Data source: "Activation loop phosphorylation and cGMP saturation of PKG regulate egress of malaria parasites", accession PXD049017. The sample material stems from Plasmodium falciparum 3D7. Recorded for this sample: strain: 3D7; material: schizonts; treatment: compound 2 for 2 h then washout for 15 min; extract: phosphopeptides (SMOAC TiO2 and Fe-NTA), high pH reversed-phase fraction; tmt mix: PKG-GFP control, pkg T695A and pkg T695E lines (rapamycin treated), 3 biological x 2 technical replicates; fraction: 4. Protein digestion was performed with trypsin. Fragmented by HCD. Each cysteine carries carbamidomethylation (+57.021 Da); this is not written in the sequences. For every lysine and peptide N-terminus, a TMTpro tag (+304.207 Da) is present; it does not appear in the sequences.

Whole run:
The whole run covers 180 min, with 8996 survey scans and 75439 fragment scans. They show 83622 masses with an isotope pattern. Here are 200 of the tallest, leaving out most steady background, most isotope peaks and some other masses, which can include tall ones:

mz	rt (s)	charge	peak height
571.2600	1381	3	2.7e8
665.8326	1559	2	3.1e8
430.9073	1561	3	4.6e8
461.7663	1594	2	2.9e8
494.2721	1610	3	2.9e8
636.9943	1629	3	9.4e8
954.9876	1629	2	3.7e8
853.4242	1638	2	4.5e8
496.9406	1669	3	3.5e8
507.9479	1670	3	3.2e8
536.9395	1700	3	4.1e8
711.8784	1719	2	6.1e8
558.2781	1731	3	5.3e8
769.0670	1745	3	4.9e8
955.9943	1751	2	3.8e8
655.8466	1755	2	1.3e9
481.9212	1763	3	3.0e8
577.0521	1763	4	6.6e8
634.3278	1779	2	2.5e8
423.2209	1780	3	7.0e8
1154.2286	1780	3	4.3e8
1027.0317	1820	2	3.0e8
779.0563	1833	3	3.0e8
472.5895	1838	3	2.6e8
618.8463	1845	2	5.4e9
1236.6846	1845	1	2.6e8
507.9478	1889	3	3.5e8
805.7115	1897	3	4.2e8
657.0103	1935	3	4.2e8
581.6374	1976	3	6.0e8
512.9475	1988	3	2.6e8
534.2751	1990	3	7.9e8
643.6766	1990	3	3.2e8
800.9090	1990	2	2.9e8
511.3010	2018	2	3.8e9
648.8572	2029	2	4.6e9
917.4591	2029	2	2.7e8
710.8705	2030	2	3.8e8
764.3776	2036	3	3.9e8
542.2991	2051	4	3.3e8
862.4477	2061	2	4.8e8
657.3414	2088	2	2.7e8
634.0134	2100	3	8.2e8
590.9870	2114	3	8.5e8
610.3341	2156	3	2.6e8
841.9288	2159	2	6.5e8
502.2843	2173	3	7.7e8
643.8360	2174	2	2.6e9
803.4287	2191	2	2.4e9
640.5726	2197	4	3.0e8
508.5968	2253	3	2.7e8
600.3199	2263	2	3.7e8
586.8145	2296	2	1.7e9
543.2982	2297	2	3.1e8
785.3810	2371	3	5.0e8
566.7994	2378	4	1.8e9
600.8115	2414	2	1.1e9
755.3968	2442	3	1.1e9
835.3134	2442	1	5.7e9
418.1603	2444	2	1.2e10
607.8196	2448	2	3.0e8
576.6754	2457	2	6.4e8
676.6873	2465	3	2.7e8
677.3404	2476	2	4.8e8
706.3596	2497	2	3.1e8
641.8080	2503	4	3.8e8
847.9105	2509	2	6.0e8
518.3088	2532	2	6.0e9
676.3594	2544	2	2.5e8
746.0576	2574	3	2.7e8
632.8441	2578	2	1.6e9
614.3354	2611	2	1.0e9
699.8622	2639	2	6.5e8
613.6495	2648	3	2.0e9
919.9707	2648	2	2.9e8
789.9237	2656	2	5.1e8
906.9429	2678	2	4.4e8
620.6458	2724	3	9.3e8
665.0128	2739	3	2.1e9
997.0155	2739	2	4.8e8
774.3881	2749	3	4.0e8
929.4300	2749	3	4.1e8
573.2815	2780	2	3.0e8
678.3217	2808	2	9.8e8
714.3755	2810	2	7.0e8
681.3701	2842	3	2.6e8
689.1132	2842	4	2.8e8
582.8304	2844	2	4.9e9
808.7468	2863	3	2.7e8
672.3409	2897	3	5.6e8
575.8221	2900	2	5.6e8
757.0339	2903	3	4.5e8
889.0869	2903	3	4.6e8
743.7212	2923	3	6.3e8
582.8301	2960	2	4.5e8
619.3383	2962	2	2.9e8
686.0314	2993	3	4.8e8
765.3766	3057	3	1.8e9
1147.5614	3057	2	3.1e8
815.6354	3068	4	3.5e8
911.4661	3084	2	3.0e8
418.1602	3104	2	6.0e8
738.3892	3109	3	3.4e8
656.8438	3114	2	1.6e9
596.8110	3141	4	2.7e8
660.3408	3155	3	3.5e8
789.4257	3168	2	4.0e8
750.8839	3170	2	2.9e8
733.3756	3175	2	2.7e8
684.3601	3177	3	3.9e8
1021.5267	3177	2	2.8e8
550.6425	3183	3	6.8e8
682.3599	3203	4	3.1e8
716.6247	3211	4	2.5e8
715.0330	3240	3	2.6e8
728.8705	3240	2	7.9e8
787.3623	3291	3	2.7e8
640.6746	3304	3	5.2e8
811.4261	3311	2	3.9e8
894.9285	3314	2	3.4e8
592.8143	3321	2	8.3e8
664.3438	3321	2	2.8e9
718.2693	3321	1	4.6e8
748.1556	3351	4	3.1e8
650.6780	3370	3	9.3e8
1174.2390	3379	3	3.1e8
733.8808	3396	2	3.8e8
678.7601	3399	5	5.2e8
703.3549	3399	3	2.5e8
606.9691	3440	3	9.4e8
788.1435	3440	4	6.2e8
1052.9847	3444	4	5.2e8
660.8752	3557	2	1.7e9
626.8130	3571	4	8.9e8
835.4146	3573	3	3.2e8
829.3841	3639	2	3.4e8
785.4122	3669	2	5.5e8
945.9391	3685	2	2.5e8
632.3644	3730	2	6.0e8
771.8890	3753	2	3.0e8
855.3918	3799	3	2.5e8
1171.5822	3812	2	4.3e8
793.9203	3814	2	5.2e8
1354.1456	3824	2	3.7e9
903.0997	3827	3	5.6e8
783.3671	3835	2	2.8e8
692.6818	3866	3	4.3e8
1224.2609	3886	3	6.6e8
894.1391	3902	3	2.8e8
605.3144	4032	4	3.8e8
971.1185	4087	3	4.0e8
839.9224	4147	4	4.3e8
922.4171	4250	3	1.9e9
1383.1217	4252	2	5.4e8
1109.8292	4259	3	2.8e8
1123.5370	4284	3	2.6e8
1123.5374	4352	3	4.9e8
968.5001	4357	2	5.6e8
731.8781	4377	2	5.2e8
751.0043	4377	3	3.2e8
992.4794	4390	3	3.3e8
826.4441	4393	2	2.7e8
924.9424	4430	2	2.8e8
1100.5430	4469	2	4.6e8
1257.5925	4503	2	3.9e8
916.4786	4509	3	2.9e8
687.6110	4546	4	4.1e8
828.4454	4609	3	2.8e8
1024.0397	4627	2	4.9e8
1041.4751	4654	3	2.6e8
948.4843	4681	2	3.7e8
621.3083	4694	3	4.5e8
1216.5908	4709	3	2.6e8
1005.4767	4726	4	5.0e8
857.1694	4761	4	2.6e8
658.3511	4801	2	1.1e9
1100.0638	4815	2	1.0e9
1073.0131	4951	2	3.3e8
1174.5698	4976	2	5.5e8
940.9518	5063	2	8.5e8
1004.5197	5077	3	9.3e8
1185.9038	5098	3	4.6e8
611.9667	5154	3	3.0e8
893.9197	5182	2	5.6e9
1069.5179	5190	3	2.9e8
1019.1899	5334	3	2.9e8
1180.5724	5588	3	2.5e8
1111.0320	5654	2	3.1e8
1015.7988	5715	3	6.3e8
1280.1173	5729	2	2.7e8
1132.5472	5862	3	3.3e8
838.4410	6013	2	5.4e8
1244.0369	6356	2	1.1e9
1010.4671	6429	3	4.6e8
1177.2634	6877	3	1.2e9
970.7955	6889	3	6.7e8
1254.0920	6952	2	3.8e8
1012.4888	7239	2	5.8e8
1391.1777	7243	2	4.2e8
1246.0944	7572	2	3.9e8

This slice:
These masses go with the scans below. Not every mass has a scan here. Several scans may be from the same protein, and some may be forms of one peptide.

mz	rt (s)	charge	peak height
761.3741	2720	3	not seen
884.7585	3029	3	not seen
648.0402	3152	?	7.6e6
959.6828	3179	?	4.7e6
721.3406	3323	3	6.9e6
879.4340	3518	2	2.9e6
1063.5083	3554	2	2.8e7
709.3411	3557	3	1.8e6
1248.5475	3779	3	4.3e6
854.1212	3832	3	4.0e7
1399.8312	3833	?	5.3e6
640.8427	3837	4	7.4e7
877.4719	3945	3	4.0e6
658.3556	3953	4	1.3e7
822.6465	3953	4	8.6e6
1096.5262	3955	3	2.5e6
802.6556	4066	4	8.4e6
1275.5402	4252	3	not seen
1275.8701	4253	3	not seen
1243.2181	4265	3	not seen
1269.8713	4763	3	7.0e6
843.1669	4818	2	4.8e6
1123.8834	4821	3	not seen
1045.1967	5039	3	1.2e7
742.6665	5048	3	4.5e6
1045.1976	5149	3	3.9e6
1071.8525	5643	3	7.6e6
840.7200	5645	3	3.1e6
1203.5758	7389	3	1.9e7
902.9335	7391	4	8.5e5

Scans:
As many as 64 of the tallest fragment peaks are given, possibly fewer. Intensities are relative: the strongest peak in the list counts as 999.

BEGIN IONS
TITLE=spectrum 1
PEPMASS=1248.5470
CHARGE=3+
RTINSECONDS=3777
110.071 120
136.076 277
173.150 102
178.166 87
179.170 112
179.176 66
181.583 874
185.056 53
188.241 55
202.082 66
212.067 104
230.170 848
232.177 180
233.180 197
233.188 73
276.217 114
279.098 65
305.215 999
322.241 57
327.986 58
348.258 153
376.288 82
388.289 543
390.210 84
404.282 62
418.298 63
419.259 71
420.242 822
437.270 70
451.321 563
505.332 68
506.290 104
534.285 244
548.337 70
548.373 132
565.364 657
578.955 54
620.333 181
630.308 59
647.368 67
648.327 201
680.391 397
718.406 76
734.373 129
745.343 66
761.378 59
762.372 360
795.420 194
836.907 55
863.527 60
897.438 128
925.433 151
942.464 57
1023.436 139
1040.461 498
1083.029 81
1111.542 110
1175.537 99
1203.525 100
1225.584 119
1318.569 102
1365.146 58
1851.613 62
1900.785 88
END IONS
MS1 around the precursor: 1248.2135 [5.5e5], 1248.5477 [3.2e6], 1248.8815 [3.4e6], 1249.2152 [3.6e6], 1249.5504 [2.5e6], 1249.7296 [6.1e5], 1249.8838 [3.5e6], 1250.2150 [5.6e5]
Suggested sequence: DNNNYDYNENS[Phospho]YDKNSM[Oxidation]YDDNK [40%]; or DNNNYDYNENSYDKNS[Phospho]M[Oxidation]YDDNK [30%]; or DNNNYDYNENSY[Phospho]DKNSM[Oxidation]YDDNK [15%]; or DNNNYDYNENSYDKNSM[Oxidation]Y[Phospho]DDNK [15%]
Peak assignments, assuming the first: 136.076 is Y immonium, 202.082 is int NS, 279.098 is int YD, 305.215 is whole tag, 420.242 is b1, 451.321 is y1, 506.290 is a2, 534.285 is b2, 548.337 is y2-NH3, 565.364 is y2, 620.333 is a3, 648.327 is b3, 680.391 is y3, 734.373 is a4, 745.343 is b4-NH3, 762.372 is b4, 795.420 is y4, 897.438 is a5, 925.433 is b5, 1023.436 is b6-NH3, 1040.461 is b6, 1175.537 is a7, 1203.525 is b7

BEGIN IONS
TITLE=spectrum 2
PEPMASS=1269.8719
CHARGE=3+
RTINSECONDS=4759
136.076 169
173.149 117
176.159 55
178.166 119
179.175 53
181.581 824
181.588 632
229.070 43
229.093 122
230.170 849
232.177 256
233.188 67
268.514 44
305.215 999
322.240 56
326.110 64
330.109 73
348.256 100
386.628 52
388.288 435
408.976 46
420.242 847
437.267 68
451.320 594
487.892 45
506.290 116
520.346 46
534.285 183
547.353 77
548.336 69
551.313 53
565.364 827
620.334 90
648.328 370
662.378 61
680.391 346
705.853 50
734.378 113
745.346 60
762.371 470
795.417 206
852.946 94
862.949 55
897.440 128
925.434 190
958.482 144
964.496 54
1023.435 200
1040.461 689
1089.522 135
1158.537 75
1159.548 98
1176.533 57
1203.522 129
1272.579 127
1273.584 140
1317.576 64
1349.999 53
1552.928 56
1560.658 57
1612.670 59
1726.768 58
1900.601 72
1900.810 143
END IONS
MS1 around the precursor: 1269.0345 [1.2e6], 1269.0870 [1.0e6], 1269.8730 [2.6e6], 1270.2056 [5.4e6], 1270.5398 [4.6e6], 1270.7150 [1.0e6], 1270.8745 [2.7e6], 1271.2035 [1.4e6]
Suggested sequence: DNNNYDYNENS[Phospho]YDKNS[Phospho]MYDDNK [60%]; or DNNNYDYNENSY[Phospho]DKNS[Phospho]MYDDNK [35%]
Peak assignments, assuming the first: 136.076 is Y immonium, 229.093 is int NN, 305.215 is whole tag, 420.242 is b1, 451.320 is y1, 506.290 is a2, 534.285 is b2, 547.353 is y2-H2O, 548.336 is y2-NH3, 565.364 is y2, 620.334 is a3, 648.328 is b3, 662.378 is y3-H2O, 680.391 is y3, 734.378 is a4, 745.346 is b4-NH3, 762.371 is b4, 795.417 is y4, 852.946 is y9-H3PO4(2+), 897.440 is a5, 925.434 is b5, 958.482 is y5, 1023.435 is b6-NH3, 1040.461 is b6, 1089.522 is y6, 1158.537 is y7-H3PO4, 1159.548 is y7-H3PO4 M+1, 1203.522 is b7, 1272.579 is y8-H3PO4, 1273.584 is y8-H3PO4 M+1, 1317.576 is b8, 1560.658 is b10

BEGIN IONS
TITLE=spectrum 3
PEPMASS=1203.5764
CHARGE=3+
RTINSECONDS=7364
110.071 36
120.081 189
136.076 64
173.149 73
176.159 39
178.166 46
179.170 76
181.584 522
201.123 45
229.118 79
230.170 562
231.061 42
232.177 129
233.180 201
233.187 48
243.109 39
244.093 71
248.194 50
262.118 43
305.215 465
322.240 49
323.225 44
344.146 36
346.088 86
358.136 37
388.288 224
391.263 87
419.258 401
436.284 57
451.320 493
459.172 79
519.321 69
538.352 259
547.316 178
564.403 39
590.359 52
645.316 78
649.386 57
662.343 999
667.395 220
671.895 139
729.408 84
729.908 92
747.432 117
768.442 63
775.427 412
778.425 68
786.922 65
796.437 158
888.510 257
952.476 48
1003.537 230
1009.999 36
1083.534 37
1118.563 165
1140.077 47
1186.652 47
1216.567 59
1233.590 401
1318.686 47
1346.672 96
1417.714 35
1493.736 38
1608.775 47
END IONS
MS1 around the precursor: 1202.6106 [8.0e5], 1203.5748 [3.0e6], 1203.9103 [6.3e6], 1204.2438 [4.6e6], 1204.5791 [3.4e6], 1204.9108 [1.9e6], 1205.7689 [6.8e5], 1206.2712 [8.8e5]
Suggested sequence: NQDLLDDDIFNFS[Phospho]DDDNKEESK [99%]
Peak assignments: 120.081 is F immonium, 201.123 is int DL-CO, 229.118 is int DL, 231.061 is int DD, 244.093 is int QD, 262.118 is int FN, 305.215 is whole tag, 344.146 is int LDD, 346.088 is int DDD, 391.263 is a1, 419.258 is b1, 451.320 is y1, 459.172 is int LDDD, 519.321 is a2, 538.352 is y2, 547.316 is b2, 645.316 is b3-NH3, 649.386 is y3-H2O, 662.343 is b3, 667.395 is y3, 671.895 is y6(2+), 729.408 is y7(2+), 729.908 is y7(2+) M+1, 747.432 is a4, 775.427 is b4, 778.425 is y4-H2O, 786.922 is y8(2+), 796.437 is y4, 888.510 is b5, 952.476 is y11-H3PO4(2+), 1003.537 is b6, 1118.563 is b7, 1216.567 is b8-NH3, 1233.590 is b8, 1318.686 is a9, 1346.672 is b9, 1493.736 is b10

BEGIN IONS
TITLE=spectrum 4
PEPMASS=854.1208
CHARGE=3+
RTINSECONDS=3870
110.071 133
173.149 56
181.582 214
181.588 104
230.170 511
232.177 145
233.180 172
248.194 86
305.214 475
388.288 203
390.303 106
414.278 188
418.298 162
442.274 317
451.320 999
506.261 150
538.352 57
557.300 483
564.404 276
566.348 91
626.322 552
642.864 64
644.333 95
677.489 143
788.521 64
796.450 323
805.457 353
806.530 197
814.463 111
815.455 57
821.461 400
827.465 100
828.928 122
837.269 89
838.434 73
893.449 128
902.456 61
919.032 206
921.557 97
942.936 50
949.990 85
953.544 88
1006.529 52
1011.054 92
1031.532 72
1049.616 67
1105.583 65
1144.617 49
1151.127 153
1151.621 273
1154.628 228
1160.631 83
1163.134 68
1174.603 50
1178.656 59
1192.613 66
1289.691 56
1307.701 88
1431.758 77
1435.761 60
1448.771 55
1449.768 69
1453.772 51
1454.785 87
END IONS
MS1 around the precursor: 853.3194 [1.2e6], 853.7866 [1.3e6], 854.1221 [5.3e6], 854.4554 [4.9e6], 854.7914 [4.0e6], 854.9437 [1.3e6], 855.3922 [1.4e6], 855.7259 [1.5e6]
Suggested sequence: HDS[Phospho]PKEEQDELIK [99%]
Peak assignments: 110.071 is H immonium, 305.214 is whole tag, 414.278 is a1, 442.274 is b1, 451.320 is y1, 557.300 is b2, 564.404 is y2, 626.322 is b3-H3PO4, 642.864 is b6-H3PO4(2+), 677.489 is y3, 788.521 is y4-H2O, 806.530 is y4, 821.461 is parent-H3PO4(3+), 828.928 is b9-H3PO4(2+), 893.449 is b10-H3PO4(2+), 919.032 is y10(2+), 921.557 is y5, 949.990 is b11-H3PO4(2+), 953.544 is y11-H3PO4(2+), 1006.529 is b12-H3PO4(2+), 1011.054 is y12-H3PO4(2+), 1031.532 is int PKEEQD, 1049.616 is y6, 1178.656 is y7, 1289.691 is y8-H2O, 1307.701 is y8

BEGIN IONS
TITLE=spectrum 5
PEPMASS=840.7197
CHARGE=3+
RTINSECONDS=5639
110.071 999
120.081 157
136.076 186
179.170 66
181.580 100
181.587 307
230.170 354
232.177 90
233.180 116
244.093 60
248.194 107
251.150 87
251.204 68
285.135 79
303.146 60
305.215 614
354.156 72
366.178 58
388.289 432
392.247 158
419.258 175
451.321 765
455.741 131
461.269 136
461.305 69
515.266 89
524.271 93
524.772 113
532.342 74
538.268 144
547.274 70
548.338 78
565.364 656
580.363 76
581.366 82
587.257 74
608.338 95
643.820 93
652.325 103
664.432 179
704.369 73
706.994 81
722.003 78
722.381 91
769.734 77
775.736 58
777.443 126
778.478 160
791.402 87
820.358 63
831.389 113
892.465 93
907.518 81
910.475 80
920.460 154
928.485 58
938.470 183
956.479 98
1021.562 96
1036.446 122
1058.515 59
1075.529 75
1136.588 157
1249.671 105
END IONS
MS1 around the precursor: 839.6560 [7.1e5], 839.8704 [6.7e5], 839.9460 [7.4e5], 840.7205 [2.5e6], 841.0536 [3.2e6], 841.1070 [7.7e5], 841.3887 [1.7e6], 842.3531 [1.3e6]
Suggested sequence: SS[Phospho]FNS[Phospho]FHLDNENVNK [98%]
Peak assignments: 110.071 is H immonium, 120.081 is F immonium, 244.093 is int NE, 251.150 is int HL, 285.135 is int FH, 305.215 is whole tag, 366.178 is int HLD, 392.247 is b1, 451.321 is y1, 461.269 is b2-H3PO4, 548.338 is y2-NH3, 565.364 is y2, 587.257 is b7-H3PO4(2+), 608.338 is b3-H3PO4, 664.432 is y3, 722.381 is b4-H3PO4, 778.478 is y4, 820.358 is b4, 907.518 is y5, 1021.562 is y6, 1036.446 is b6-H3PO4, 1136.588 is y7, 1249.671 is y8

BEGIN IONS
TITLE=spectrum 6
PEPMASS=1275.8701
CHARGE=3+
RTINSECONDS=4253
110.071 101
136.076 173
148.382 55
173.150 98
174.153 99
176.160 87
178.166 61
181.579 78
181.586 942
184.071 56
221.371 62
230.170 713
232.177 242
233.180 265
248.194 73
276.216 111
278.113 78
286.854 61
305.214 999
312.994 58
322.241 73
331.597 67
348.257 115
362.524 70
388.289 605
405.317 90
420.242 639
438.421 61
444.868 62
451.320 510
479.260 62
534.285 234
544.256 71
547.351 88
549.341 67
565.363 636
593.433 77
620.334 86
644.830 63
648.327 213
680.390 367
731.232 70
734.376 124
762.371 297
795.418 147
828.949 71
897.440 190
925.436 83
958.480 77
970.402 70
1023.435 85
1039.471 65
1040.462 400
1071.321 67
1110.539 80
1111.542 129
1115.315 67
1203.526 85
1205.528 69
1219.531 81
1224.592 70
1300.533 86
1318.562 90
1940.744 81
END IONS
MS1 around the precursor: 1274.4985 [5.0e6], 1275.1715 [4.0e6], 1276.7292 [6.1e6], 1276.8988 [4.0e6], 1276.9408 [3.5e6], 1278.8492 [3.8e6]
Suggested sequence: DNNNYDYNENS[Phospho]YDKNS[Phospho]M[Oxidation]YDDNK isolated at M+2 [35%]; or DNNNYDYNENSY[Phospho]DKNS[Phospho]M[Oxidation]YDDNK isolated at M+2 [35%]; or DNNNYDYNENS[Phospho]Y[Phospho]DKNSM[Oxidation]YDDNK isolated at M+2 [10%]; or DNNNYDYN[Deamidated]ENS[Phospho]YDKNS[Phospho]M[Oxidation]YDDNK isolated at M+1 [5%]
Peak assignments, assuming the first: 136.076 is Y immonium, 305.214 is whole tag, 420.242 is b1, 451.320 is y1, 534.285 is b2, 544.256 is y6-H2O(2+), 547.351 is y2-H2O, 565.363 is y2, 620.334 is a3, 648.327 is b3, 680.390 is y3, 734.376 is a4, 762.371 is b4, 795.418 is y4, 897.440 is a5, 925.436 is b5, 958.480 is y5, 1023.435 is b6-NH3, 1040.462 is b6, 1203.526 is b7, 1219.531 is b14(2+), 1300.533 is b8-NH3

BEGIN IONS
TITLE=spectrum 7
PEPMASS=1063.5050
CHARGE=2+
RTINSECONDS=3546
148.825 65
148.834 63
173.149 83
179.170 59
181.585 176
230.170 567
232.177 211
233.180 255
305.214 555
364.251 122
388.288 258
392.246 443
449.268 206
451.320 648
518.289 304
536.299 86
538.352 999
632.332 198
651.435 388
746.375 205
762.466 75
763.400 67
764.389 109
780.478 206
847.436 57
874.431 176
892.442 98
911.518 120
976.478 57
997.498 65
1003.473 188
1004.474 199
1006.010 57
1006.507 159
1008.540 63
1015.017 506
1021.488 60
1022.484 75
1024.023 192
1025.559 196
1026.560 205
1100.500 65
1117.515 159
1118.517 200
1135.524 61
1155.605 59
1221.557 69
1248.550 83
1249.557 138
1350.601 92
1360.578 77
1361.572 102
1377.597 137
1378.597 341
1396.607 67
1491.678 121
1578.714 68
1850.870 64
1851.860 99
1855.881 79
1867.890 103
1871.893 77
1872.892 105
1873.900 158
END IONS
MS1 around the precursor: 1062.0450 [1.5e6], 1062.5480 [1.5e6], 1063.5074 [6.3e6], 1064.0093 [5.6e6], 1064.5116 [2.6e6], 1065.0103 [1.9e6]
Suggested sequence: SGS[Phospho]NNQENMEISK [99%]
Peak assignments: 305.214 is whole tag, 364.251 is a1, 392.246 is b1, 449.268 is b2, 451.320 is y1, 518.289 is b3-H3PO4, 538.352 is y2, 632.332 is b4-H3PO4, 651.435 is y3, 746.375 is b5-H3PO4, 762.466 is y4-H2O, 780.478 is y4, 874.431 is b6-H3PO4, 911.518 is y5, 1003.473 is b7-H3PO4, 1004.474 is b7-H3PO4 M+1, 1008.540 is y6-NH3, 1025.559 is y6, 1026.560 is y6 M+1, 1117.515 is b8-H3PO4, 1118.517 is b8-H3PO4 M+1, 1248.550 is b9-H3PO4, 1377.597 is b10-H3PO4

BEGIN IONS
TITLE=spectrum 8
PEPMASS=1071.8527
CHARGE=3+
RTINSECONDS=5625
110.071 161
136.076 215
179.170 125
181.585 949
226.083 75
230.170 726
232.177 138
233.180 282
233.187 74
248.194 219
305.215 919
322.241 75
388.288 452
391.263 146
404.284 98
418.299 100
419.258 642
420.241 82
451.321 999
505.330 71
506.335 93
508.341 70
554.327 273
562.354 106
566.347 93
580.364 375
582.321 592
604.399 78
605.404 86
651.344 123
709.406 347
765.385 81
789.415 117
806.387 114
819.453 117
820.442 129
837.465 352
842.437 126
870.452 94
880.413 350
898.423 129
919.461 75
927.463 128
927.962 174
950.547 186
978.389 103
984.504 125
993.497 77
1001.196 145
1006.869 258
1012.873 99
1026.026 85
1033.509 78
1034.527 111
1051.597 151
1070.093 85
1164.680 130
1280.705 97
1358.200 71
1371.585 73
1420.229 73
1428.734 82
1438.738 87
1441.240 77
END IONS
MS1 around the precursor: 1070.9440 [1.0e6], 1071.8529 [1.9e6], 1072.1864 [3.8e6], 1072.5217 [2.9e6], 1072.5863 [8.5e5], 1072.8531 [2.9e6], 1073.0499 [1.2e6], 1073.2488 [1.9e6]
Suggested sequence: NYS[Phospho]NDIS[Phospho]EKDDLTIQEEK [99%]
Peak assignments: 136.076 is Y immonium, 305.215 is whole tag, 391.263 is a1, 419.258 is b1, 451.321 is y1, 554.327 is a2, 562.354 is y2-H2O, 580.364 is y2, 582.321 is b2, 651.344 is b3-H3PO4, 709.406 is y3, 765.385 is b4-H3PO4, 819.453 is y4-H2O, 820.442 is y4-NH3, 837.465 is y4, 842.437 is int IS[Phospho]EK, 880.413 is b5-H3PO4, 950.547 is y5, 978.389 is b5, 993.497 is b6-H3PO4, 1051.597 is y6, 1164.680 is y7

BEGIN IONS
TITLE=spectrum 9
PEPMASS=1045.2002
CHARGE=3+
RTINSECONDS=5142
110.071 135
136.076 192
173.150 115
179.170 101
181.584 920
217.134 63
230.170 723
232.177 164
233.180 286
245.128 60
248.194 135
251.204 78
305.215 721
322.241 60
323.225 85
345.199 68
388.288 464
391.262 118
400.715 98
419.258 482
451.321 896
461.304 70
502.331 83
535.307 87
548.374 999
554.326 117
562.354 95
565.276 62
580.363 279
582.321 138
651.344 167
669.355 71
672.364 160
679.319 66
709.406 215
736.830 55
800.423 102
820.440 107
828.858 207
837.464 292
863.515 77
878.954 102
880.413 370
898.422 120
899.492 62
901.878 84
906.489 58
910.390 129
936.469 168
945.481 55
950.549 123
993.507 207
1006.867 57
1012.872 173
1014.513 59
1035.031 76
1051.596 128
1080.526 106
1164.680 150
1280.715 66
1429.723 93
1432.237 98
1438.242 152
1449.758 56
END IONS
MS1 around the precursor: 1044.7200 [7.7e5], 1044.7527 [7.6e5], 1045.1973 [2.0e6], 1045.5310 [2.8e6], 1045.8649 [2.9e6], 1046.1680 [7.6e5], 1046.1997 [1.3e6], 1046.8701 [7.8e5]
Compared with scan 8, the neutral mass is about 79.96 Da lighter. The peaks in common include that scan's b2, y1, y2, y3, y4, y5, y6 and y7.
Suggested sequence: NYS[Phospho]NDISEKDDLTIQEEK [50%]; or NYSNDIS[Phospho]EKDDLTIQEEK [45%]
Peak assignments, assuming the first: 136.076 is Y immonium, 305.215 is whole tag, 391.262 is a1, 419.258 is b1, 451.321 is y1, 554.326 is a2, 562.354 is y2-H2O, 580.363 is y2, 582.321 is b2, 651.344 is b3-H3PO4, 709.406 is y3, 820.440 is y4-NH3, 837.464 is y4, 878.954 is b10-H3PO4(2+), 880.413 is b5-H3PO4, 936.469 is b11-H3PO4(2+), 950.549 is y5, 1051.596 is y6, 1080.526 is b7-H3PO4, 1164.680 is y7

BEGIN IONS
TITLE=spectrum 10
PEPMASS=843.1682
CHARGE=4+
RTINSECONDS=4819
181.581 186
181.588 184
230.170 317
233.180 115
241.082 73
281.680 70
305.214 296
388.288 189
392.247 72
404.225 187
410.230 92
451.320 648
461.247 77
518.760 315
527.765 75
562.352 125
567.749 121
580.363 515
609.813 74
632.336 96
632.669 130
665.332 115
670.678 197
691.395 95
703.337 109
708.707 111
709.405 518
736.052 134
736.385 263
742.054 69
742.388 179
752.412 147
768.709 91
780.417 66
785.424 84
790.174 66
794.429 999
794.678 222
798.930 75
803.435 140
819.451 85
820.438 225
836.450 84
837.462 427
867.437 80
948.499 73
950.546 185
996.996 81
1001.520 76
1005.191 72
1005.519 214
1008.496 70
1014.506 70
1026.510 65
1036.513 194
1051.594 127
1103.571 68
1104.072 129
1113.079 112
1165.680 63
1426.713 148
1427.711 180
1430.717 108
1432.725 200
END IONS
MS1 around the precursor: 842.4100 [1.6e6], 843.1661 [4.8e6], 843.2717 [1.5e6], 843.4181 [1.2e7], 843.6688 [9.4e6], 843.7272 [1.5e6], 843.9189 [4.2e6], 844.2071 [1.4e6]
Against scan 8, this peptide measures about 156.11 Da heavier. The peaks in common include that scan's y1, y2, y3, y4, y5 and y6.
Suggested sequence: RNYS[Phospho]NDIS[Phospho]EKDDLTIQEEK [98%]
Peak assignments: 281.680 is y2-H2O(2+), 305.214 is whole tag, 404.225 is b4-H3PO4(2+), 410.230 is y4-H2O(2+), 451.320 is y1, 461.247 is b5-H3PO4(2+), 518.760 is b6-H3PO4(2+), 562.352 is y2-H2O, 567.749 is b6(2+), 580.363 is y2, 691.395 is y3-H2O, 709.405 is y3, 819.451 is y4-H2O, 820.438 is y4-NH3, 837.462 is y4, 950.546 is y5, 996.996 is b11-H3PO4(2+), 1036.513 is b6-H3PO4, 1051.594 is y6

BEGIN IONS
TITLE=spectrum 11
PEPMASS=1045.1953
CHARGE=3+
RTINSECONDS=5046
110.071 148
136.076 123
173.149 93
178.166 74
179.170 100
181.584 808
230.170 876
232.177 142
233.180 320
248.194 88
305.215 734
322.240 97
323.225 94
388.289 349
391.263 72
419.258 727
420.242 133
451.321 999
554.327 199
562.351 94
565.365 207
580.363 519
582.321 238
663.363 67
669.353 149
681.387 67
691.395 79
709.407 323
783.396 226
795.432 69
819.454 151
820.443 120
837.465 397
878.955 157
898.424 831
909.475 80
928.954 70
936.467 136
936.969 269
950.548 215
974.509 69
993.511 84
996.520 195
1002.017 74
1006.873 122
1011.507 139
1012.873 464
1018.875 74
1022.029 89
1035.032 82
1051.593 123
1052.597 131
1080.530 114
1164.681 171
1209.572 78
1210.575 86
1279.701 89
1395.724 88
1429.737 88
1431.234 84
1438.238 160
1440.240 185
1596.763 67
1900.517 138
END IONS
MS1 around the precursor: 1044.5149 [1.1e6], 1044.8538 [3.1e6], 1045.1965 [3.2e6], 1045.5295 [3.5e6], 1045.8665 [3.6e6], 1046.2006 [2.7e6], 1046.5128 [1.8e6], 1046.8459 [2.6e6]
Relative to scan 8, the neutral mass is about 79.97 Da lighter. Recurring here: that scan's b2, y1, y2, y3, y4, y5, y6 and y7. Moved by the same mass: that scan's b5 to 898.424.
Suggested sequence: NYSNDIS[Phospho]EKDDLTIQEEK [99%]
Peak assignments: 136.076 is Y immonium, 305.215 is whole tag, 391.263 is a1, 419.258 is b1, 451.321 is y1, 554.327 is a2, 562.351 is y2-H2O, 580.363 is y2, 582.321 is b2, 663.363 is int KDD, 669.353 is b3, 691.395 is y3-H2O, 709.407 is y3, 783.396 is b4, 819.454 is y4-H2O, 820.443 is y4-NH3, 837.465 is y4, 878.955 is b10-H3PO4(2+), 898.424 is b5, 936.467 is b11-H3PO4(2+), 936.969 is b11-H3PO4(2+) M+1, 950.548 is y5, 1011.507 is b6, 1051.593 is y6, 1052.597 is y6 M+1, 1080.530 is b7-H3PO4, 1164.681 is y7, 1209.572 is b8-H3PO4, 1210.575 is b8-H3PO4 M+1, 1279.701 is y8

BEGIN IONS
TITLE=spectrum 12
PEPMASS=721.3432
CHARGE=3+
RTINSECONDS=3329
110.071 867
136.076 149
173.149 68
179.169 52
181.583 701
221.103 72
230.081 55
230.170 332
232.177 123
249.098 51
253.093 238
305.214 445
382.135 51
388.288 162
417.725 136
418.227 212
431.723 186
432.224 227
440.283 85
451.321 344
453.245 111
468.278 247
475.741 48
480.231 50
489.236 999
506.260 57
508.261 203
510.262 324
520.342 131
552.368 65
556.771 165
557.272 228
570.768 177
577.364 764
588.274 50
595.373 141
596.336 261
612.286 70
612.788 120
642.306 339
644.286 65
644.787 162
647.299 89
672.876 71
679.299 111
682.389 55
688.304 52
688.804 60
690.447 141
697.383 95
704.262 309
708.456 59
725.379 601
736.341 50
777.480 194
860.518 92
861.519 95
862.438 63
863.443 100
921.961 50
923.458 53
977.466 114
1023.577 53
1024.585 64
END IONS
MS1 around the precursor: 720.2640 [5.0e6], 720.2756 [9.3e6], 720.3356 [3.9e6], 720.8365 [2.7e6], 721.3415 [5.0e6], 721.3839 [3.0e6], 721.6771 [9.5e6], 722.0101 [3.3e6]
Suggested sequence: YQEHDYM[Oxidation]SIGS[Phospho]K [80%]; or YQEHDYM[Oxidation]S[Phospho]IGSK [20%]
Peak assignments, assuming the first: 110.071 is H immonium, 136.076 is Y immonium, 253.093 is int HD, 305.214 is whole tag, 382.135 is int EHD, 431.723 is b4(2+), 440.283 is a1, 451.321 is y1, 468.278 is b1, 480.231 is b5-H2O(2+), 489.236 is b5(2+), 520.342 is y2-H3PO4, 570.768 is b6(2+), 577.364 is y3-H3PO4, 596.336 is b2, 644.286 is b7(2+), 690.447 is y4-H3PO4, 697.383 is a3, 725.379 is b3, 777.480 is y5-H3PO4, 862.438 is b4, 977.466 is b5

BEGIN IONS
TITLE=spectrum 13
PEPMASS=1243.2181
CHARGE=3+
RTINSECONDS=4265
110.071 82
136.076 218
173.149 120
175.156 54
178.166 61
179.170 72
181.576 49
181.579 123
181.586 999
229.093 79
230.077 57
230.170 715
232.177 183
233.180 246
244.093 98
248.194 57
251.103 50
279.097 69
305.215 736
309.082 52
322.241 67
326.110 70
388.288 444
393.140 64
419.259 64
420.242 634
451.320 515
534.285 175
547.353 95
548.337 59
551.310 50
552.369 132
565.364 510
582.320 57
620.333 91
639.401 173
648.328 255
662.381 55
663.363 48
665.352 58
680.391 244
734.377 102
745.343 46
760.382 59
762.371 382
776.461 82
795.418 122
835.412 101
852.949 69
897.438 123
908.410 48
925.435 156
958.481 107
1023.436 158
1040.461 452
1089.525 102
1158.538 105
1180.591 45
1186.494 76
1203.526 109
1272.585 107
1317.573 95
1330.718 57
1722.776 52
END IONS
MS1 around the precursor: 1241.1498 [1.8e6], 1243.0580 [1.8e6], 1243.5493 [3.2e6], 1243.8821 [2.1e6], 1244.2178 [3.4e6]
Suggested sequence: DNNNYDYNENSYDKNS[Phospho]MYDDNK [98%]
Peak assignments: 136.076 is Y immonium, 229.093 is int NN, 230.077 is int DN, 244.093 is int NE, 251.103 is int SY, 279.097 is int YD, 305.215 is whole tag, 393.140 is int NYD, 420.242 is b1, 451.320 is y1, 534.285 is b2, 547.353 is y2-H2O, 548.337 is y2-NH3, 565.364 is y2, 620.333 is a3, 648.328 is b3, 662.381 is y3-H2O, 663.363 is y3-NH3, 680.391 is y3, 734.377 is a4, 745.343 is b4-NH3, 762.371 is b4, 795.418 is y4, 852.949 is y9-H3PO4(2+), 897.438 is a5, 908.410 is b5-NH3, 925.435 is b5, 958.481 is y5, 1023.436 is b6-NH3, 1040.461 is b6, 1089.525 is y6, 1158.538 is y7-H3PO4, 1186.494 is b7-NH3, 1203.526 is b7, 1272.585 is y8-H3PO4, 1317.573 is b8

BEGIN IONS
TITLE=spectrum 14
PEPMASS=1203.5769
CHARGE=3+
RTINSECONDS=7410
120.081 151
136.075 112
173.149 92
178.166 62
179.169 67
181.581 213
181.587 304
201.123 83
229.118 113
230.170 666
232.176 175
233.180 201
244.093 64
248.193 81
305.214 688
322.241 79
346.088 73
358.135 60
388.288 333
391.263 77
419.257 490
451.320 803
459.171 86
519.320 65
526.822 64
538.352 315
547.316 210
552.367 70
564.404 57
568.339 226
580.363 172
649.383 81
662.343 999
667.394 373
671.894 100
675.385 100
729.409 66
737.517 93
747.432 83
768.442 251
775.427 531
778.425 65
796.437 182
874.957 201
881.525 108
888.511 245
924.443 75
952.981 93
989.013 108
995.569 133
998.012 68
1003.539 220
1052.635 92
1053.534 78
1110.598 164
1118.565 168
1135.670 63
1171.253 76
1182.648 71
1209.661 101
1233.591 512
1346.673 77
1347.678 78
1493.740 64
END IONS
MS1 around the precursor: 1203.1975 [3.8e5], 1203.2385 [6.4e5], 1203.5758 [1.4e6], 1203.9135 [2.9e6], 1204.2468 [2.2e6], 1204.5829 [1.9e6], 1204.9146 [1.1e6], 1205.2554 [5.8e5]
Same precursor as scan 3. The peaks in common include scan 3's b9, b10, y1, y2, y3, y4, y6(2+) and y7(2+).
Suggested sequence: NQDLLDDDIFNFS[Phospho]DDDNKEESK [99%]
Peak assignments: 120.081 is F immonium, 201.123 is int DL-CO, 229.118 is int DL, 244.093 is int QD, 305.214 is whole tag, 346.088 is int DDD, 391.263 is a1, 419.257 is b1, 451.320 is y1, 459.171 is int LDDD, 519.320 is a2, 538.352 is y2, 547.316 is b2, 649.383 is y3-H2O, 662.343 is b3, 667.394 is y3, 671.894 is y6(2+), 729.409 is y7(2+), 747.432 is a4, 775.427 is b4, 778.425 is y4-H2O, 796.437 is y4, 888.511 is b5, 1003.539 is b6, 1118.565 is b7, 1233.591 is b8, 1346.673 is b9, 1347.678 is b9 M+1, 1493.740 is b10

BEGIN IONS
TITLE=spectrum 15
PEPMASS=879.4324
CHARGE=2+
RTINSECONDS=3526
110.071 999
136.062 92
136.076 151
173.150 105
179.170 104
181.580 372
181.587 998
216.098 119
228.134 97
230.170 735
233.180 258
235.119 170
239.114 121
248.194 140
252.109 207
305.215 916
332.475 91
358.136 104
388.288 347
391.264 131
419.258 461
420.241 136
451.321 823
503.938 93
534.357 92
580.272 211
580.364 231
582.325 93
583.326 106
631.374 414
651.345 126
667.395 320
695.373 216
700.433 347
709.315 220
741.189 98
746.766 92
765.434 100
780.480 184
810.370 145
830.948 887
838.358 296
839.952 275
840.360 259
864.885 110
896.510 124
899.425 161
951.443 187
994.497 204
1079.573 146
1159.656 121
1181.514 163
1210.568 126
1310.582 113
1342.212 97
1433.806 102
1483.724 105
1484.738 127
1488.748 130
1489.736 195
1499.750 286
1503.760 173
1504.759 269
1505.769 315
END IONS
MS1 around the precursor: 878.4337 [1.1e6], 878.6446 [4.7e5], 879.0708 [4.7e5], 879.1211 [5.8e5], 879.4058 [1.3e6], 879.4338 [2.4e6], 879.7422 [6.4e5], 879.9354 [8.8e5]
Compared with scan 11, this peptide measures about 1375.71 Da lighter. The peaks in common include that scan's b1, b2, y1 and y2.
Suggested sequence: NYS[Phospho]NDISEK [95%]
Peak assignments: 136.076 is Y immonium, 305.215 is whole tag, 391.264 is a1, 419.258 is b1, 451.321 is y1, 580.364 is y2, 582.325 is b2, 651.345 is b3-H3PO4, 667.395 is y3, 780.480 is y4

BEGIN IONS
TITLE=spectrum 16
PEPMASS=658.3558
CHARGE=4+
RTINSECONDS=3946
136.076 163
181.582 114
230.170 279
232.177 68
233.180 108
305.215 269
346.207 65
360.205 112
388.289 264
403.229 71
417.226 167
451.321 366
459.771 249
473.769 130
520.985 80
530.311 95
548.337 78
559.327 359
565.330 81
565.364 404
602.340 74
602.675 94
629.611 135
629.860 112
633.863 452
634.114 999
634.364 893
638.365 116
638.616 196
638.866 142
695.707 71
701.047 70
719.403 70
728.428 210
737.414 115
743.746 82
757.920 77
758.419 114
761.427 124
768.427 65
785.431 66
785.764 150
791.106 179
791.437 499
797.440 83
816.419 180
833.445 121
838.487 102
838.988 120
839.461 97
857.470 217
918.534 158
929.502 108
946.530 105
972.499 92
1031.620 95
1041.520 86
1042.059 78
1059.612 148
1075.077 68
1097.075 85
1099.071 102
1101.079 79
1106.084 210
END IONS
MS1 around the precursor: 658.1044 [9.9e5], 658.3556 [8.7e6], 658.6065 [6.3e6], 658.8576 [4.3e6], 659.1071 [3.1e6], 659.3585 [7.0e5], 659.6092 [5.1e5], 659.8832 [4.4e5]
Suggested sequence: REENIIKS[Phospho]DEYNK [99%]
Peak assignments: 136.076 is Y immonium, 305.215 is whole tag, 360.205 is b3(2+), 417.226 is b4(2+), 451.321 is y1, 473.769 is b5(2+), 530.311 is b6(2+), 548.337 is y2-NH3, 565.364 is y2, 633.863 is parent-H3PO4(4+), 634.114 is parent-H3PO4(4+) M+1, 634.364 is parent-H3PO4(4+) M+2, 719.403 is b3, 728.428 is y3, 737.414 is y7-H3PO4(2+), 816.419 is b4-NH3, 833.445 is b4, 838.487 is b9-H3PO4(2+), 838.988 is b9-H3PO4(2+) M+1, 839.461 is y4-H2O, 857.470 is y4, 918.534 is a5, 929.502 is b5-NH3, 946.530 is b5, 972.499 is y5, 1031.620 is a6, 1041.520 is y6-H3PO4, 1059.612 is b6

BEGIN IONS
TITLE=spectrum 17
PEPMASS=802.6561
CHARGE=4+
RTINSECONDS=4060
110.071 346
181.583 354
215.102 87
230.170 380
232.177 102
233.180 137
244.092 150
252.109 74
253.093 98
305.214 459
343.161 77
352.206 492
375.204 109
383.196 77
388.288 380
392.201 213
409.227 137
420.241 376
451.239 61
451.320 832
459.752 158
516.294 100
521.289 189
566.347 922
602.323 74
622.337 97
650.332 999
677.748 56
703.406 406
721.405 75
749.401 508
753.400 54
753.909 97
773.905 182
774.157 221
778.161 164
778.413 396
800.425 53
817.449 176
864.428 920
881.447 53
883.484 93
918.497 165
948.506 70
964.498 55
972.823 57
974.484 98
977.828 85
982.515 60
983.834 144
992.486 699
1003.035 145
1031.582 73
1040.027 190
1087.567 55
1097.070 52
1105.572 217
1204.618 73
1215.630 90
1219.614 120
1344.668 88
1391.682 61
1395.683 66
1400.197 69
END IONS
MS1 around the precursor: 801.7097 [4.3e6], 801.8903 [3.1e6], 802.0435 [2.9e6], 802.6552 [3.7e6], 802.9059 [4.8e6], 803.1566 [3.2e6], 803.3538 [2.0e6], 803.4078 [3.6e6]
Suggested sequence: DTEVDQINNKES[Phospho]DITNHDK [99%]
Peak assignments: 110.071 is H immonium, 215.102 is int VD, 244.092 is int DQ, 252.109 is int NH, 253.093 is int HD, 305.214 is whole tag, 343.161 is int VDQ, 352.206 is y3(2+), 409.227 is y4(2+), 420.241 is b1, 451.239 is y5-NH3(2+), 451.320 is y1, 459.752 is y5(2+), 516.294 is y6(2+), 521.289 is b2, 566.347 is y2, 622.337 is a3, 650.332 is b3, 703.406 is y3, 721.405 is a4, 749.401 is b4, 778.161 is parent-H3PO4(4+), 778.413 is parent-H3PO4(4+) M+1, 800.425 is y4-NH3, 817.449 is y4, 864.428 is b5, 883.484 is b10(2+), 918.497 is y5, 964.498 is a6, 974.484 is b6-H2O, 982.515 is b12-H3PO4(2+), 992.486 is b6, 1003.035 is y12-H3PO4(2+), 1031.582 is y6, 1040.027 is b13-H3PO4(2+), 1087.567 is b7-H2O, 1105.572 is b7, 1215.630 is y8-H3PO4, 1219.614 is b8, 1344.668 is y9-H3PO4

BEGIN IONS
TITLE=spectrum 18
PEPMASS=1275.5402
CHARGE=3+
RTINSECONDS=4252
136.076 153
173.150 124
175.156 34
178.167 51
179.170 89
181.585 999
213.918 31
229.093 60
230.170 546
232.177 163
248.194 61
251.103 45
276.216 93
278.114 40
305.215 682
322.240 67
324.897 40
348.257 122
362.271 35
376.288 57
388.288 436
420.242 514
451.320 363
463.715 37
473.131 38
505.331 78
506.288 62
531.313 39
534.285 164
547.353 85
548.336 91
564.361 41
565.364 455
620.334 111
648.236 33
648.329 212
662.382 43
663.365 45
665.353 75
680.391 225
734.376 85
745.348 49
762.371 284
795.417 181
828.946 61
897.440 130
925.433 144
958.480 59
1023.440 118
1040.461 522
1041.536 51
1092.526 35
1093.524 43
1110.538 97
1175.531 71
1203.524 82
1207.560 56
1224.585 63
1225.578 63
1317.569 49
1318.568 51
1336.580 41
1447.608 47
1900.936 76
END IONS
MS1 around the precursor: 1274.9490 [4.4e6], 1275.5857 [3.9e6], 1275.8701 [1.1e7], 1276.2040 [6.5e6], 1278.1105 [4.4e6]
Suggested sequence: DNNNYDYNENS[Phospho]YDKNS[Phospho]M[Oxidation]YDDNK isolated at M+1 [45%]; or DNNNYDYNENSY[Phospho]DKNS[Phospho]M[Oxidation]YDDNK isolated at M+1 [30%]; or DNNNYDYNENS[Phospho]Y[Phospho]DKNSM[Oxidation]YDDNK isolated at M+1 [15%]
Peak assignments, assuming the first: 136.076 is Y immonium, 229.093 is int NN, 278.114 is int NY, 305.215 is whole tag, 420.242 is b1, 451.320 is y1, 506.288 is a2, 534.285 is b2, 547.353 is y2-H2O, 548.336 is y2-NH3, 565.364 is y2, 620.334 is a3, 648.329 is b3, 662.382 is y3-H2O, 663.365 is y3-NH3, 680.391 is y3, 734.376 is a4, 745.348 is b4-NH3, 762.371 is b4, 795.417 is y4, 897.440 is a5, 925.433 is b5, 958.480 is y5, 1023.440 is b6-NH3, 1040.461 is b6, 1175.531 is a7, 1203.524 is b7, 1317.569 is b8, 1318.568 is b8 M+1

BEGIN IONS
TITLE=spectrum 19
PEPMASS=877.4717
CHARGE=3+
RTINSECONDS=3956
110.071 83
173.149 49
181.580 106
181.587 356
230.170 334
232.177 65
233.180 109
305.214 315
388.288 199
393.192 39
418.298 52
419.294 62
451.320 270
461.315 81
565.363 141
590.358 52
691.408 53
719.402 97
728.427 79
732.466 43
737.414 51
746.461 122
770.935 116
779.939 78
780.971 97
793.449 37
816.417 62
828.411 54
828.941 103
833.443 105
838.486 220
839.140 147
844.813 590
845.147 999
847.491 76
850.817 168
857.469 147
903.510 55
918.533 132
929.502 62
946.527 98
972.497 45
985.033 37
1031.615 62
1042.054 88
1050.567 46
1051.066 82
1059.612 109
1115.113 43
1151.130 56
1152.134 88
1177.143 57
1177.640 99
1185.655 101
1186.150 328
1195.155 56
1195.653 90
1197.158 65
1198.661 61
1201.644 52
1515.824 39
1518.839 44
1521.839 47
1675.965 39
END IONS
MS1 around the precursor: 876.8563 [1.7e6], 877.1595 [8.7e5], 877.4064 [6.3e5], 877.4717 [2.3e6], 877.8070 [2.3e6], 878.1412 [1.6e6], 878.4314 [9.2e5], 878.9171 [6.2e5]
The same neutral mass as scan 16, at another charge and at about the same time. Recurring here: that scan's b4, b5, b6, y1, y2, y3, y4 and y5.
Suggested sequence: REENIIKS[Phospho]DEYNK [99%]
Peak assignments: 305.214 is whole tag, 451.320 is y1, 461.315 is b1, 565.363 is y2, 590.358 is b2, 691.408 is a3, 719.402 is b3, 728.427 is y3, 737.414 is y7-H3PO4(2+), 746.461 is b7(2+), 780.971 is b8-H3PO4(2+), 816.417 is b4-NH3, 833.443 is b4, 838.486 is b9-H3PO4(2+), 844.813 is parent-H3PO4(3+), 845.147 is parent-H3PO4(3+) M+1, 857.469 is y4, 918.533 is a5, 929.502 is b5-NH3, 946.527 is b5, 972.497 is y5, 1031.615 is a6, 1059.612 is b6, 1675.965 is b9-H3PO4

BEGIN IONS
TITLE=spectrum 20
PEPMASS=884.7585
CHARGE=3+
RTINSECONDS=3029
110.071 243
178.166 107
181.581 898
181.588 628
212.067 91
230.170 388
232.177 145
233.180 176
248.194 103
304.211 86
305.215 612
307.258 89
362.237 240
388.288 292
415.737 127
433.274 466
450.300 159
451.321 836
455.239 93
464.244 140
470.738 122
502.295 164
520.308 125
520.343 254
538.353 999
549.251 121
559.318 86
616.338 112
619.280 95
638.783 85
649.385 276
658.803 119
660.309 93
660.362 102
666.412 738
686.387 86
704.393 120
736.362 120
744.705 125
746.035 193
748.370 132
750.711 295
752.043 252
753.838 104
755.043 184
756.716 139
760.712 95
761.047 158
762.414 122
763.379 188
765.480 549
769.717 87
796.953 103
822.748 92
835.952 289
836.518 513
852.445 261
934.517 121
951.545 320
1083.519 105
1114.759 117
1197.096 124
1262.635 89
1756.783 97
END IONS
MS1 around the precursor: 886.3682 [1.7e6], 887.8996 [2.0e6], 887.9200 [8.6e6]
Suggested sequence: unidentified

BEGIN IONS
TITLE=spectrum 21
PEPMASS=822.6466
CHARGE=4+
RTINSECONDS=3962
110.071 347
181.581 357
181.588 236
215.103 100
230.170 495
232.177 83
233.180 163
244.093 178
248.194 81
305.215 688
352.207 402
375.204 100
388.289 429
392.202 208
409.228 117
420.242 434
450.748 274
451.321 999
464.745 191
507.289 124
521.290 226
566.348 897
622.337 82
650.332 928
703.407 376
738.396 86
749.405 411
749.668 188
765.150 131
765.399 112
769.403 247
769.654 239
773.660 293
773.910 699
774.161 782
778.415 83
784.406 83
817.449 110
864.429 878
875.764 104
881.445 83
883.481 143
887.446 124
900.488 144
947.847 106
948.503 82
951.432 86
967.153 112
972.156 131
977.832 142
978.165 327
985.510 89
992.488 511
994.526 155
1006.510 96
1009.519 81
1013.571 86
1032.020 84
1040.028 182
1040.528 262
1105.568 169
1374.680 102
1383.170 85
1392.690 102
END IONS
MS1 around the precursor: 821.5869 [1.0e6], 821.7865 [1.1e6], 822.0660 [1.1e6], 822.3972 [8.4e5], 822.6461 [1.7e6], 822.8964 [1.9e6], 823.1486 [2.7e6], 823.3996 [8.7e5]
Compared with scan 17, this peptide measures about 79.96 Da heavier. Recurring here: scan 17's b7, b10(2+), y1, y2, y3, y3(2+), y4 and y4(2+).
Suggested sequence: DTEVDQINNKES[Phospho]DIT[Phospho]NHDK [99%]
Peak assignments: 110.071 is H immonium, 215.103 is int VD, 244.093 is int DQ, 305.215 is whole tag, 352.207 is y3(2+), 409.228 is y4(2+), 420.242 is b1, 450.748 is y5-H3PO4(2+), 451.321 is y1, 507.289 is y6-H3PO4(2+), 521.290 is b2, 566.348 is y2, 622.337 is a3, 650.332 is b3, 703.407 is y3, 749.405 is b4, 817.449 is y4, 864.429 is b5, 883.481 is b10(2+), 900.488 is y5-H3PO4, 992.488 is b6, 1013.571 is y6-H3PO4, 1040.028 is b13-H3PO4(2+), 1040.528 is b13-H3PO4(2+) M+1, 1105.568 is b7

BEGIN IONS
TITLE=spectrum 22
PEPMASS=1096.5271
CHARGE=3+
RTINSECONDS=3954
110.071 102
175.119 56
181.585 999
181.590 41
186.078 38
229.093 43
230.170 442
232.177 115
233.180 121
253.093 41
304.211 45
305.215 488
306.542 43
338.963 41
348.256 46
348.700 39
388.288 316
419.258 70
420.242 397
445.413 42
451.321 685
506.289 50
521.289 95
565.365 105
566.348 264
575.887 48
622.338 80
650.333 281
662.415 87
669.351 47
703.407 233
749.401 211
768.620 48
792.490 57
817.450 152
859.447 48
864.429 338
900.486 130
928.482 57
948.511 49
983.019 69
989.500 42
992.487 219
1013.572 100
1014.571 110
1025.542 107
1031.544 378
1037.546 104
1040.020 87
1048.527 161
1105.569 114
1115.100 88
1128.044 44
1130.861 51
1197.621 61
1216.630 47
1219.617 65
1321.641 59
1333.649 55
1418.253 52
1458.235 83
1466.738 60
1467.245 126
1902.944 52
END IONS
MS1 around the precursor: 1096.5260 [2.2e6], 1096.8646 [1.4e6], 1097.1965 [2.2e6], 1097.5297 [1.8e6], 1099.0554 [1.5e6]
The same neutral mass as scan 21, at another charge and at about the same time. The peaks in common include scan 21's b4, b5, b6, b7, y1, y2, y3 and y4.
Suggested sequence: DTEVDQINNKES[Phospho]DIT[Phospho]NHDK [99%]
Peak assignments: 110.071 is H immonium, 229.093 is int NN, 253.093 is int HD, 305.215 is whole tag, 420.242 is b1, 451.321 is y1, 521.289 is b2, 566.348 is y2, 622.338 is a3, 650.333 is b3, 703.407 is y3, 749.401 is b4, 817.450 is y4, 864.429 is b5, 900.486 is y5-H3PO4, 992.487 is b6, 1013.572 is y6-H3PO4, 1014.571 is y6-H3PO4 M+1, 1040.020 is b13-H3PO4(2+), 1105.569 is b7, 1219.617 is b8, 1333.649 is b9

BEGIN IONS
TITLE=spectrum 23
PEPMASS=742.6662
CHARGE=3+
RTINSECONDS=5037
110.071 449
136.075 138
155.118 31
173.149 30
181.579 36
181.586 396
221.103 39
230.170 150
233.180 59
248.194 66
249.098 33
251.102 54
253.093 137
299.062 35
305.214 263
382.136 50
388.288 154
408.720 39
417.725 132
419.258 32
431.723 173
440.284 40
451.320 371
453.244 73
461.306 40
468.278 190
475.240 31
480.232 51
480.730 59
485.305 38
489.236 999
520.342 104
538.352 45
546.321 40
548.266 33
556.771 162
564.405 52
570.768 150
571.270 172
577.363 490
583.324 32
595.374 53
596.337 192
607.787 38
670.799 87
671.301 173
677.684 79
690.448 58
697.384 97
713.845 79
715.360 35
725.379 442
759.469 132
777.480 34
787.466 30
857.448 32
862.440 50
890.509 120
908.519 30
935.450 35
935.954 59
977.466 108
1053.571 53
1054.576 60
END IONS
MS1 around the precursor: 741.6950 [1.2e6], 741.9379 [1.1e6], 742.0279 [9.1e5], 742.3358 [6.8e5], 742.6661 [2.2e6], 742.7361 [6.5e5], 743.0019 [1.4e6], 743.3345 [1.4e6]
Suggested sequence: YQEHDYMS[Phospho]IGS[Phospho]K [90%]; or YQEHDY[Phospho]MSIGS[Phospho]K [5%]
Peak assignments, assuming the first: 110.071 is H immonium, 136.075 is Y immonium, 253.093 is int HD, 305.214 is whole tag, 382.136 is int EHD, 431.723 is b4(2+), 440.284 is a1, 451.320 is y1, 468.278 is b1, 480.232 is b5-H2O(2+), 480.730 is b5-H2O(2+) M+1, 489.236 is b5(2+), 520.342 is y2-H3PO4, 570.768 is b6(2+), 571.270 is b6(2+) M+1, 577.363 is y3-H3PO4, 596.337 is b2, 670.799 is b8-H3PO4(2+), 690.448 is y4-H3PO4, 697.384 is a3, 725.379 is b3, 857.448 is y5-H3PO4, 862.440 is b4, 977.466 is b5

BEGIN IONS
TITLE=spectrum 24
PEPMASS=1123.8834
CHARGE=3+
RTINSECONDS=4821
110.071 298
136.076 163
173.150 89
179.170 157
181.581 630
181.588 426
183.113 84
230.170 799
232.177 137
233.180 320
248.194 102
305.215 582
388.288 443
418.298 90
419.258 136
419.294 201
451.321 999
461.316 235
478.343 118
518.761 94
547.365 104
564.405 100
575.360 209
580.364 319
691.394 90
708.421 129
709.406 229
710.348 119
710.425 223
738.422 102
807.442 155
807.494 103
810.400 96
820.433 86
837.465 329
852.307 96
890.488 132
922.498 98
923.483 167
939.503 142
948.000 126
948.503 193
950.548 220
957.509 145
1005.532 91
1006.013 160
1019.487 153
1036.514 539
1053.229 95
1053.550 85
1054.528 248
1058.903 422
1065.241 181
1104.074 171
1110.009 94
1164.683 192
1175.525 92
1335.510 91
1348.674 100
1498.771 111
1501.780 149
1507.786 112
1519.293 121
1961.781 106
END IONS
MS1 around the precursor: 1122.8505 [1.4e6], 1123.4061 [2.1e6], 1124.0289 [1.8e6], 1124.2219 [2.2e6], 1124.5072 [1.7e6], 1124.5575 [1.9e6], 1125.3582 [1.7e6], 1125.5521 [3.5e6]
The same neutral mass as scan 10, in a different charge state and at about the same time. The peaks in common include that scan's y1, y2, y3, y4 and y5.
Suggested sequence: RNYS[Phospho]NDIS[Phospho]EKDDLTIQEEK [98%]
Peak assignments: 136.076 is Y immonium, 305.215 is whole tag, 451.321 is y1, 461.316 is b1, 518.761 is b6-H3PO4(2+), 547.365 is a2, 575.360 is b2, 580.364 is y2, 691.394 is y3-H2O, 709.406 is y3, 710.425 is a3, 738.422 is b3, 807.442 is b4-H3PO4, 820.433 is y4-NH3, 837.465 is y4, 950.548 is y5, 1036.514 is b6-H3PO4, 1164.683 is y7

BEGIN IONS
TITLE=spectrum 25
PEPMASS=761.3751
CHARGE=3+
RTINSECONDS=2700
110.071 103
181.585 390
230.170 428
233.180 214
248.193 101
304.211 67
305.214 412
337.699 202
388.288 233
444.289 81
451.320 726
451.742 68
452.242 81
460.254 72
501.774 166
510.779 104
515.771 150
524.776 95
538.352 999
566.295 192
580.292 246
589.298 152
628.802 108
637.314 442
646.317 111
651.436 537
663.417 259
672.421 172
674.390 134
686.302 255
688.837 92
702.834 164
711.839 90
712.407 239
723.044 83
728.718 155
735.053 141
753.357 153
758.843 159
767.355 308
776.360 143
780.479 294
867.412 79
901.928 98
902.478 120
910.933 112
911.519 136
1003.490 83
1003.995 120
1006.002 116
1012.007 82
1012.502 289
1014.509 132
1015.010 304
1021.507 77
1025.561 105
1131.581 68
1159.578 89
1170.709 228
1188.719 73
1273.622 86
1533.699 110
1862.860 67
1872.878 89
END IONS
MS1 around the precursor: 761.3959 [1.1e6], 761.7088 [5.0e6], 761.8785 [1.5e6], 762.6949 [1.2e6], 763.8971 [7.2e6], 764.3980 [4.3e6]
Against scan 7, this peptide measures about 156.11 Da heavier. Shared peaks include that scan's y1, y2, y3, y4, y5 and y6.
Suggested sequence: RSGS[Phospho]NNQENMEISK [85%]; or RS[Phospho]GSNNQENMEISK [10%]
Peak assignments, assuming the first: 305.214 is whole tag, 337.699 is b4-H3PO4(2+), 451.320 is y1, 451.742 is b6-H3PO4(2+), 515.771 is b7-H3PO4(2+), 538.352 is y2, 580.292 is b8-H3PO4(2+), 637.314 is b9-H3PO4(2+), 651.436 is y3, 674.390 is b4-H3PO4, 686.302 is b9(2+), 702.834 is b10-H3PO4(2+), 728.718 is parent-H3PO4(3+), 767.355 is b11-H3PO4(2+), 780.479 is y4, 867.412 is b13-H3PO4(2+), 902.478 is b6-H3PO4, 911.519 is y5, 1025.561 is y6, 1159.578 is b8-H3PO4, 1273.622 is b9-H3PO4, 1533.699 is b11-H3PO4

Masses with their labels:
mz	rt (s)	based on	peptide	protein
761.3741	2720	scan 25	RSGS[Phospho]NNQENMEISK (site uncertain)	Uncharacterized protein (Q8II84)
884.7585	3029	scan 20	unassigned	-
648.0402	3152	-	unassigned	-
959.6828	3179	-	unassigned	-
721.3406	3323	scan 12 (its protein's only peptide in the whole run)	YQEHDYM[Oxidation]SIGS[Phospho]K (site uncertain)	Uncharacterized protein (Q9U0H5) (rests on one peptide)
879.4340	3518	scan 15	NYS[Phospho]NDISEK	Uncharacterized protein (Q8II84)
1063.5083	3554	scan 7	SGS[Phospho]NNQENMEISK	Uncharacterized protein (Q8II84)
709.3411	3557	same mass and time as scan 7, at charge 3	SGS[Phospho]NNQENMEISK	Uncharacterized protein (Q8II84)
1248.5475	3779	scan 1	DNNNYDYNENS[Phospho]YDKNSM[Oxidation]YDDNK (site uncertain)	Uncharacterized protein (Q8IB82)
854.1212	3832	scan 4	HDS[Phospho]PKEEQDELIK	Uncharacterized protein (Q8IB82)
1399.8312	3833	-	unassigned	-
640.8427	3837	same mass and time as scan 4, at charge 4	HDS[Phospho]PKEEQDELIK	Uncharacterized protein (Q8IB82)
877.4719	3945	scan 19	REENIIKS[Phospho]DEYNK	Uncharacterized protein (Q8IB82)
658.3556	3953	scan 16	REENIIKS[Phospho]DEYNK	Uncharacterized protein (Q8IB82)
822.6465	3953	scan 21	DTEVDQINNKES[Phospho]DIT[Phospho]NHDK	Uncharacterized protein (Q8IB82)
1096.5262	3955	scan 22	DTEVDQINNKES[Phospho]DIT[Phospho]NHDK	Uncharacterized protein (Q8IB82)
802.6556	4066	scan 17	DTEVDQINNKES[Phospho]DITNHDK	Uncharacterized protein (Q8IB82)
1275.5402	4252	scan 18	DNNNYDYNENS[Phospho]YDKNS[Phospho]M[Oxidation]YDDNK isolated at M+1 (site uncertain)	Uncharacterized protein (Q8IB82)
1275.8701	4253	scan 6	DNNNYDYNENS[Phospho]YDKNS[Phospho]M[Oxidation]YDDNK isolated at M+2 (modification uncertain)	Uncharacterized protein (Q8IB82)
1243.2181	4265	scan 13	DNNNYDYNENSYDKNS[Phospho]MYDDNK	Uncharacterized protein (Q8IB82)
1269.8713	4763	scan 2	DNNNYDYNENS[Phospho]YDKNS[Phospho]MYDDNK (site uncertain)	Uncharacterized protein (Q8IB82)
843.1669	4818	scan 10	RNYS[Phospho]NDIS[Phospho]EKDDLTIQEEK	Uncharacterized protein (Q8II84)
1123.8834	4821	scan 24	RNYS[Phospho]NDIS[Phospho]EKDDLTIQEEK	Uncharacterized protein (Q8II84)
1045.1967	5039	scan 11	NYSNDIS[Phospho]EKDDLTIQEEK	Uncharacterized protein (Q8II84)
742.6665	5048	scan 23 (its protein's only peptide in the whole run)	YQEHDYMS[Phospho]IGS[Phospho]K (site uncertain)	Uncharacterized protein (Q9U0H5) (rests on one peptide)
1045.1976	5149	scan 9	NYS[Phospho]NDISEKDDLTIQEEK (site uncertain)	Uncharacterized protein (Q8II84)
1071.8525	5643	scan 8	NYS[Phospho]NDIS[Phospho]EKDDLTIQEEK	Uncharacterized protein (Q8II84)
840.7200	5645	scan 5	SS[Phospho]FNS[Phospho]FHLDNENVNK	Uncharacterized protein (Q8IB82)
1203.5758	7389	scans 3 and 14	NQDLLDDDIFNFS[Phospho]DDDNKEESK	Uncharacterized protein (Q8IB82)
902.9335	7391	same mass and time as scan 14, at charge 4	NQDLLDDDIFNFS[Phospho]DDDNKEESK	Uncharacterized protein (Q8IB82)

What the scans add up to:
- Scans 1, 2, 3, 4, 5, 6, 13, 14, 16, 17, 18, 19, 21 and 22: 6 peptides of Uncharacterized protein (PF3D7_0824800, Q8IB82). These scans cover residues 30-51, 77-91, 400-418, 428-440, 487-508 and 596-608 of its 1276 residues.
- Scans 7, 8, 9, 10, 11, 15, 24 and 25: 5 peptides of Uncharacterized protein (PF3D7_1127900, Q8II84). These scans cover residues 121-139 and 261-274 of its 409 residues.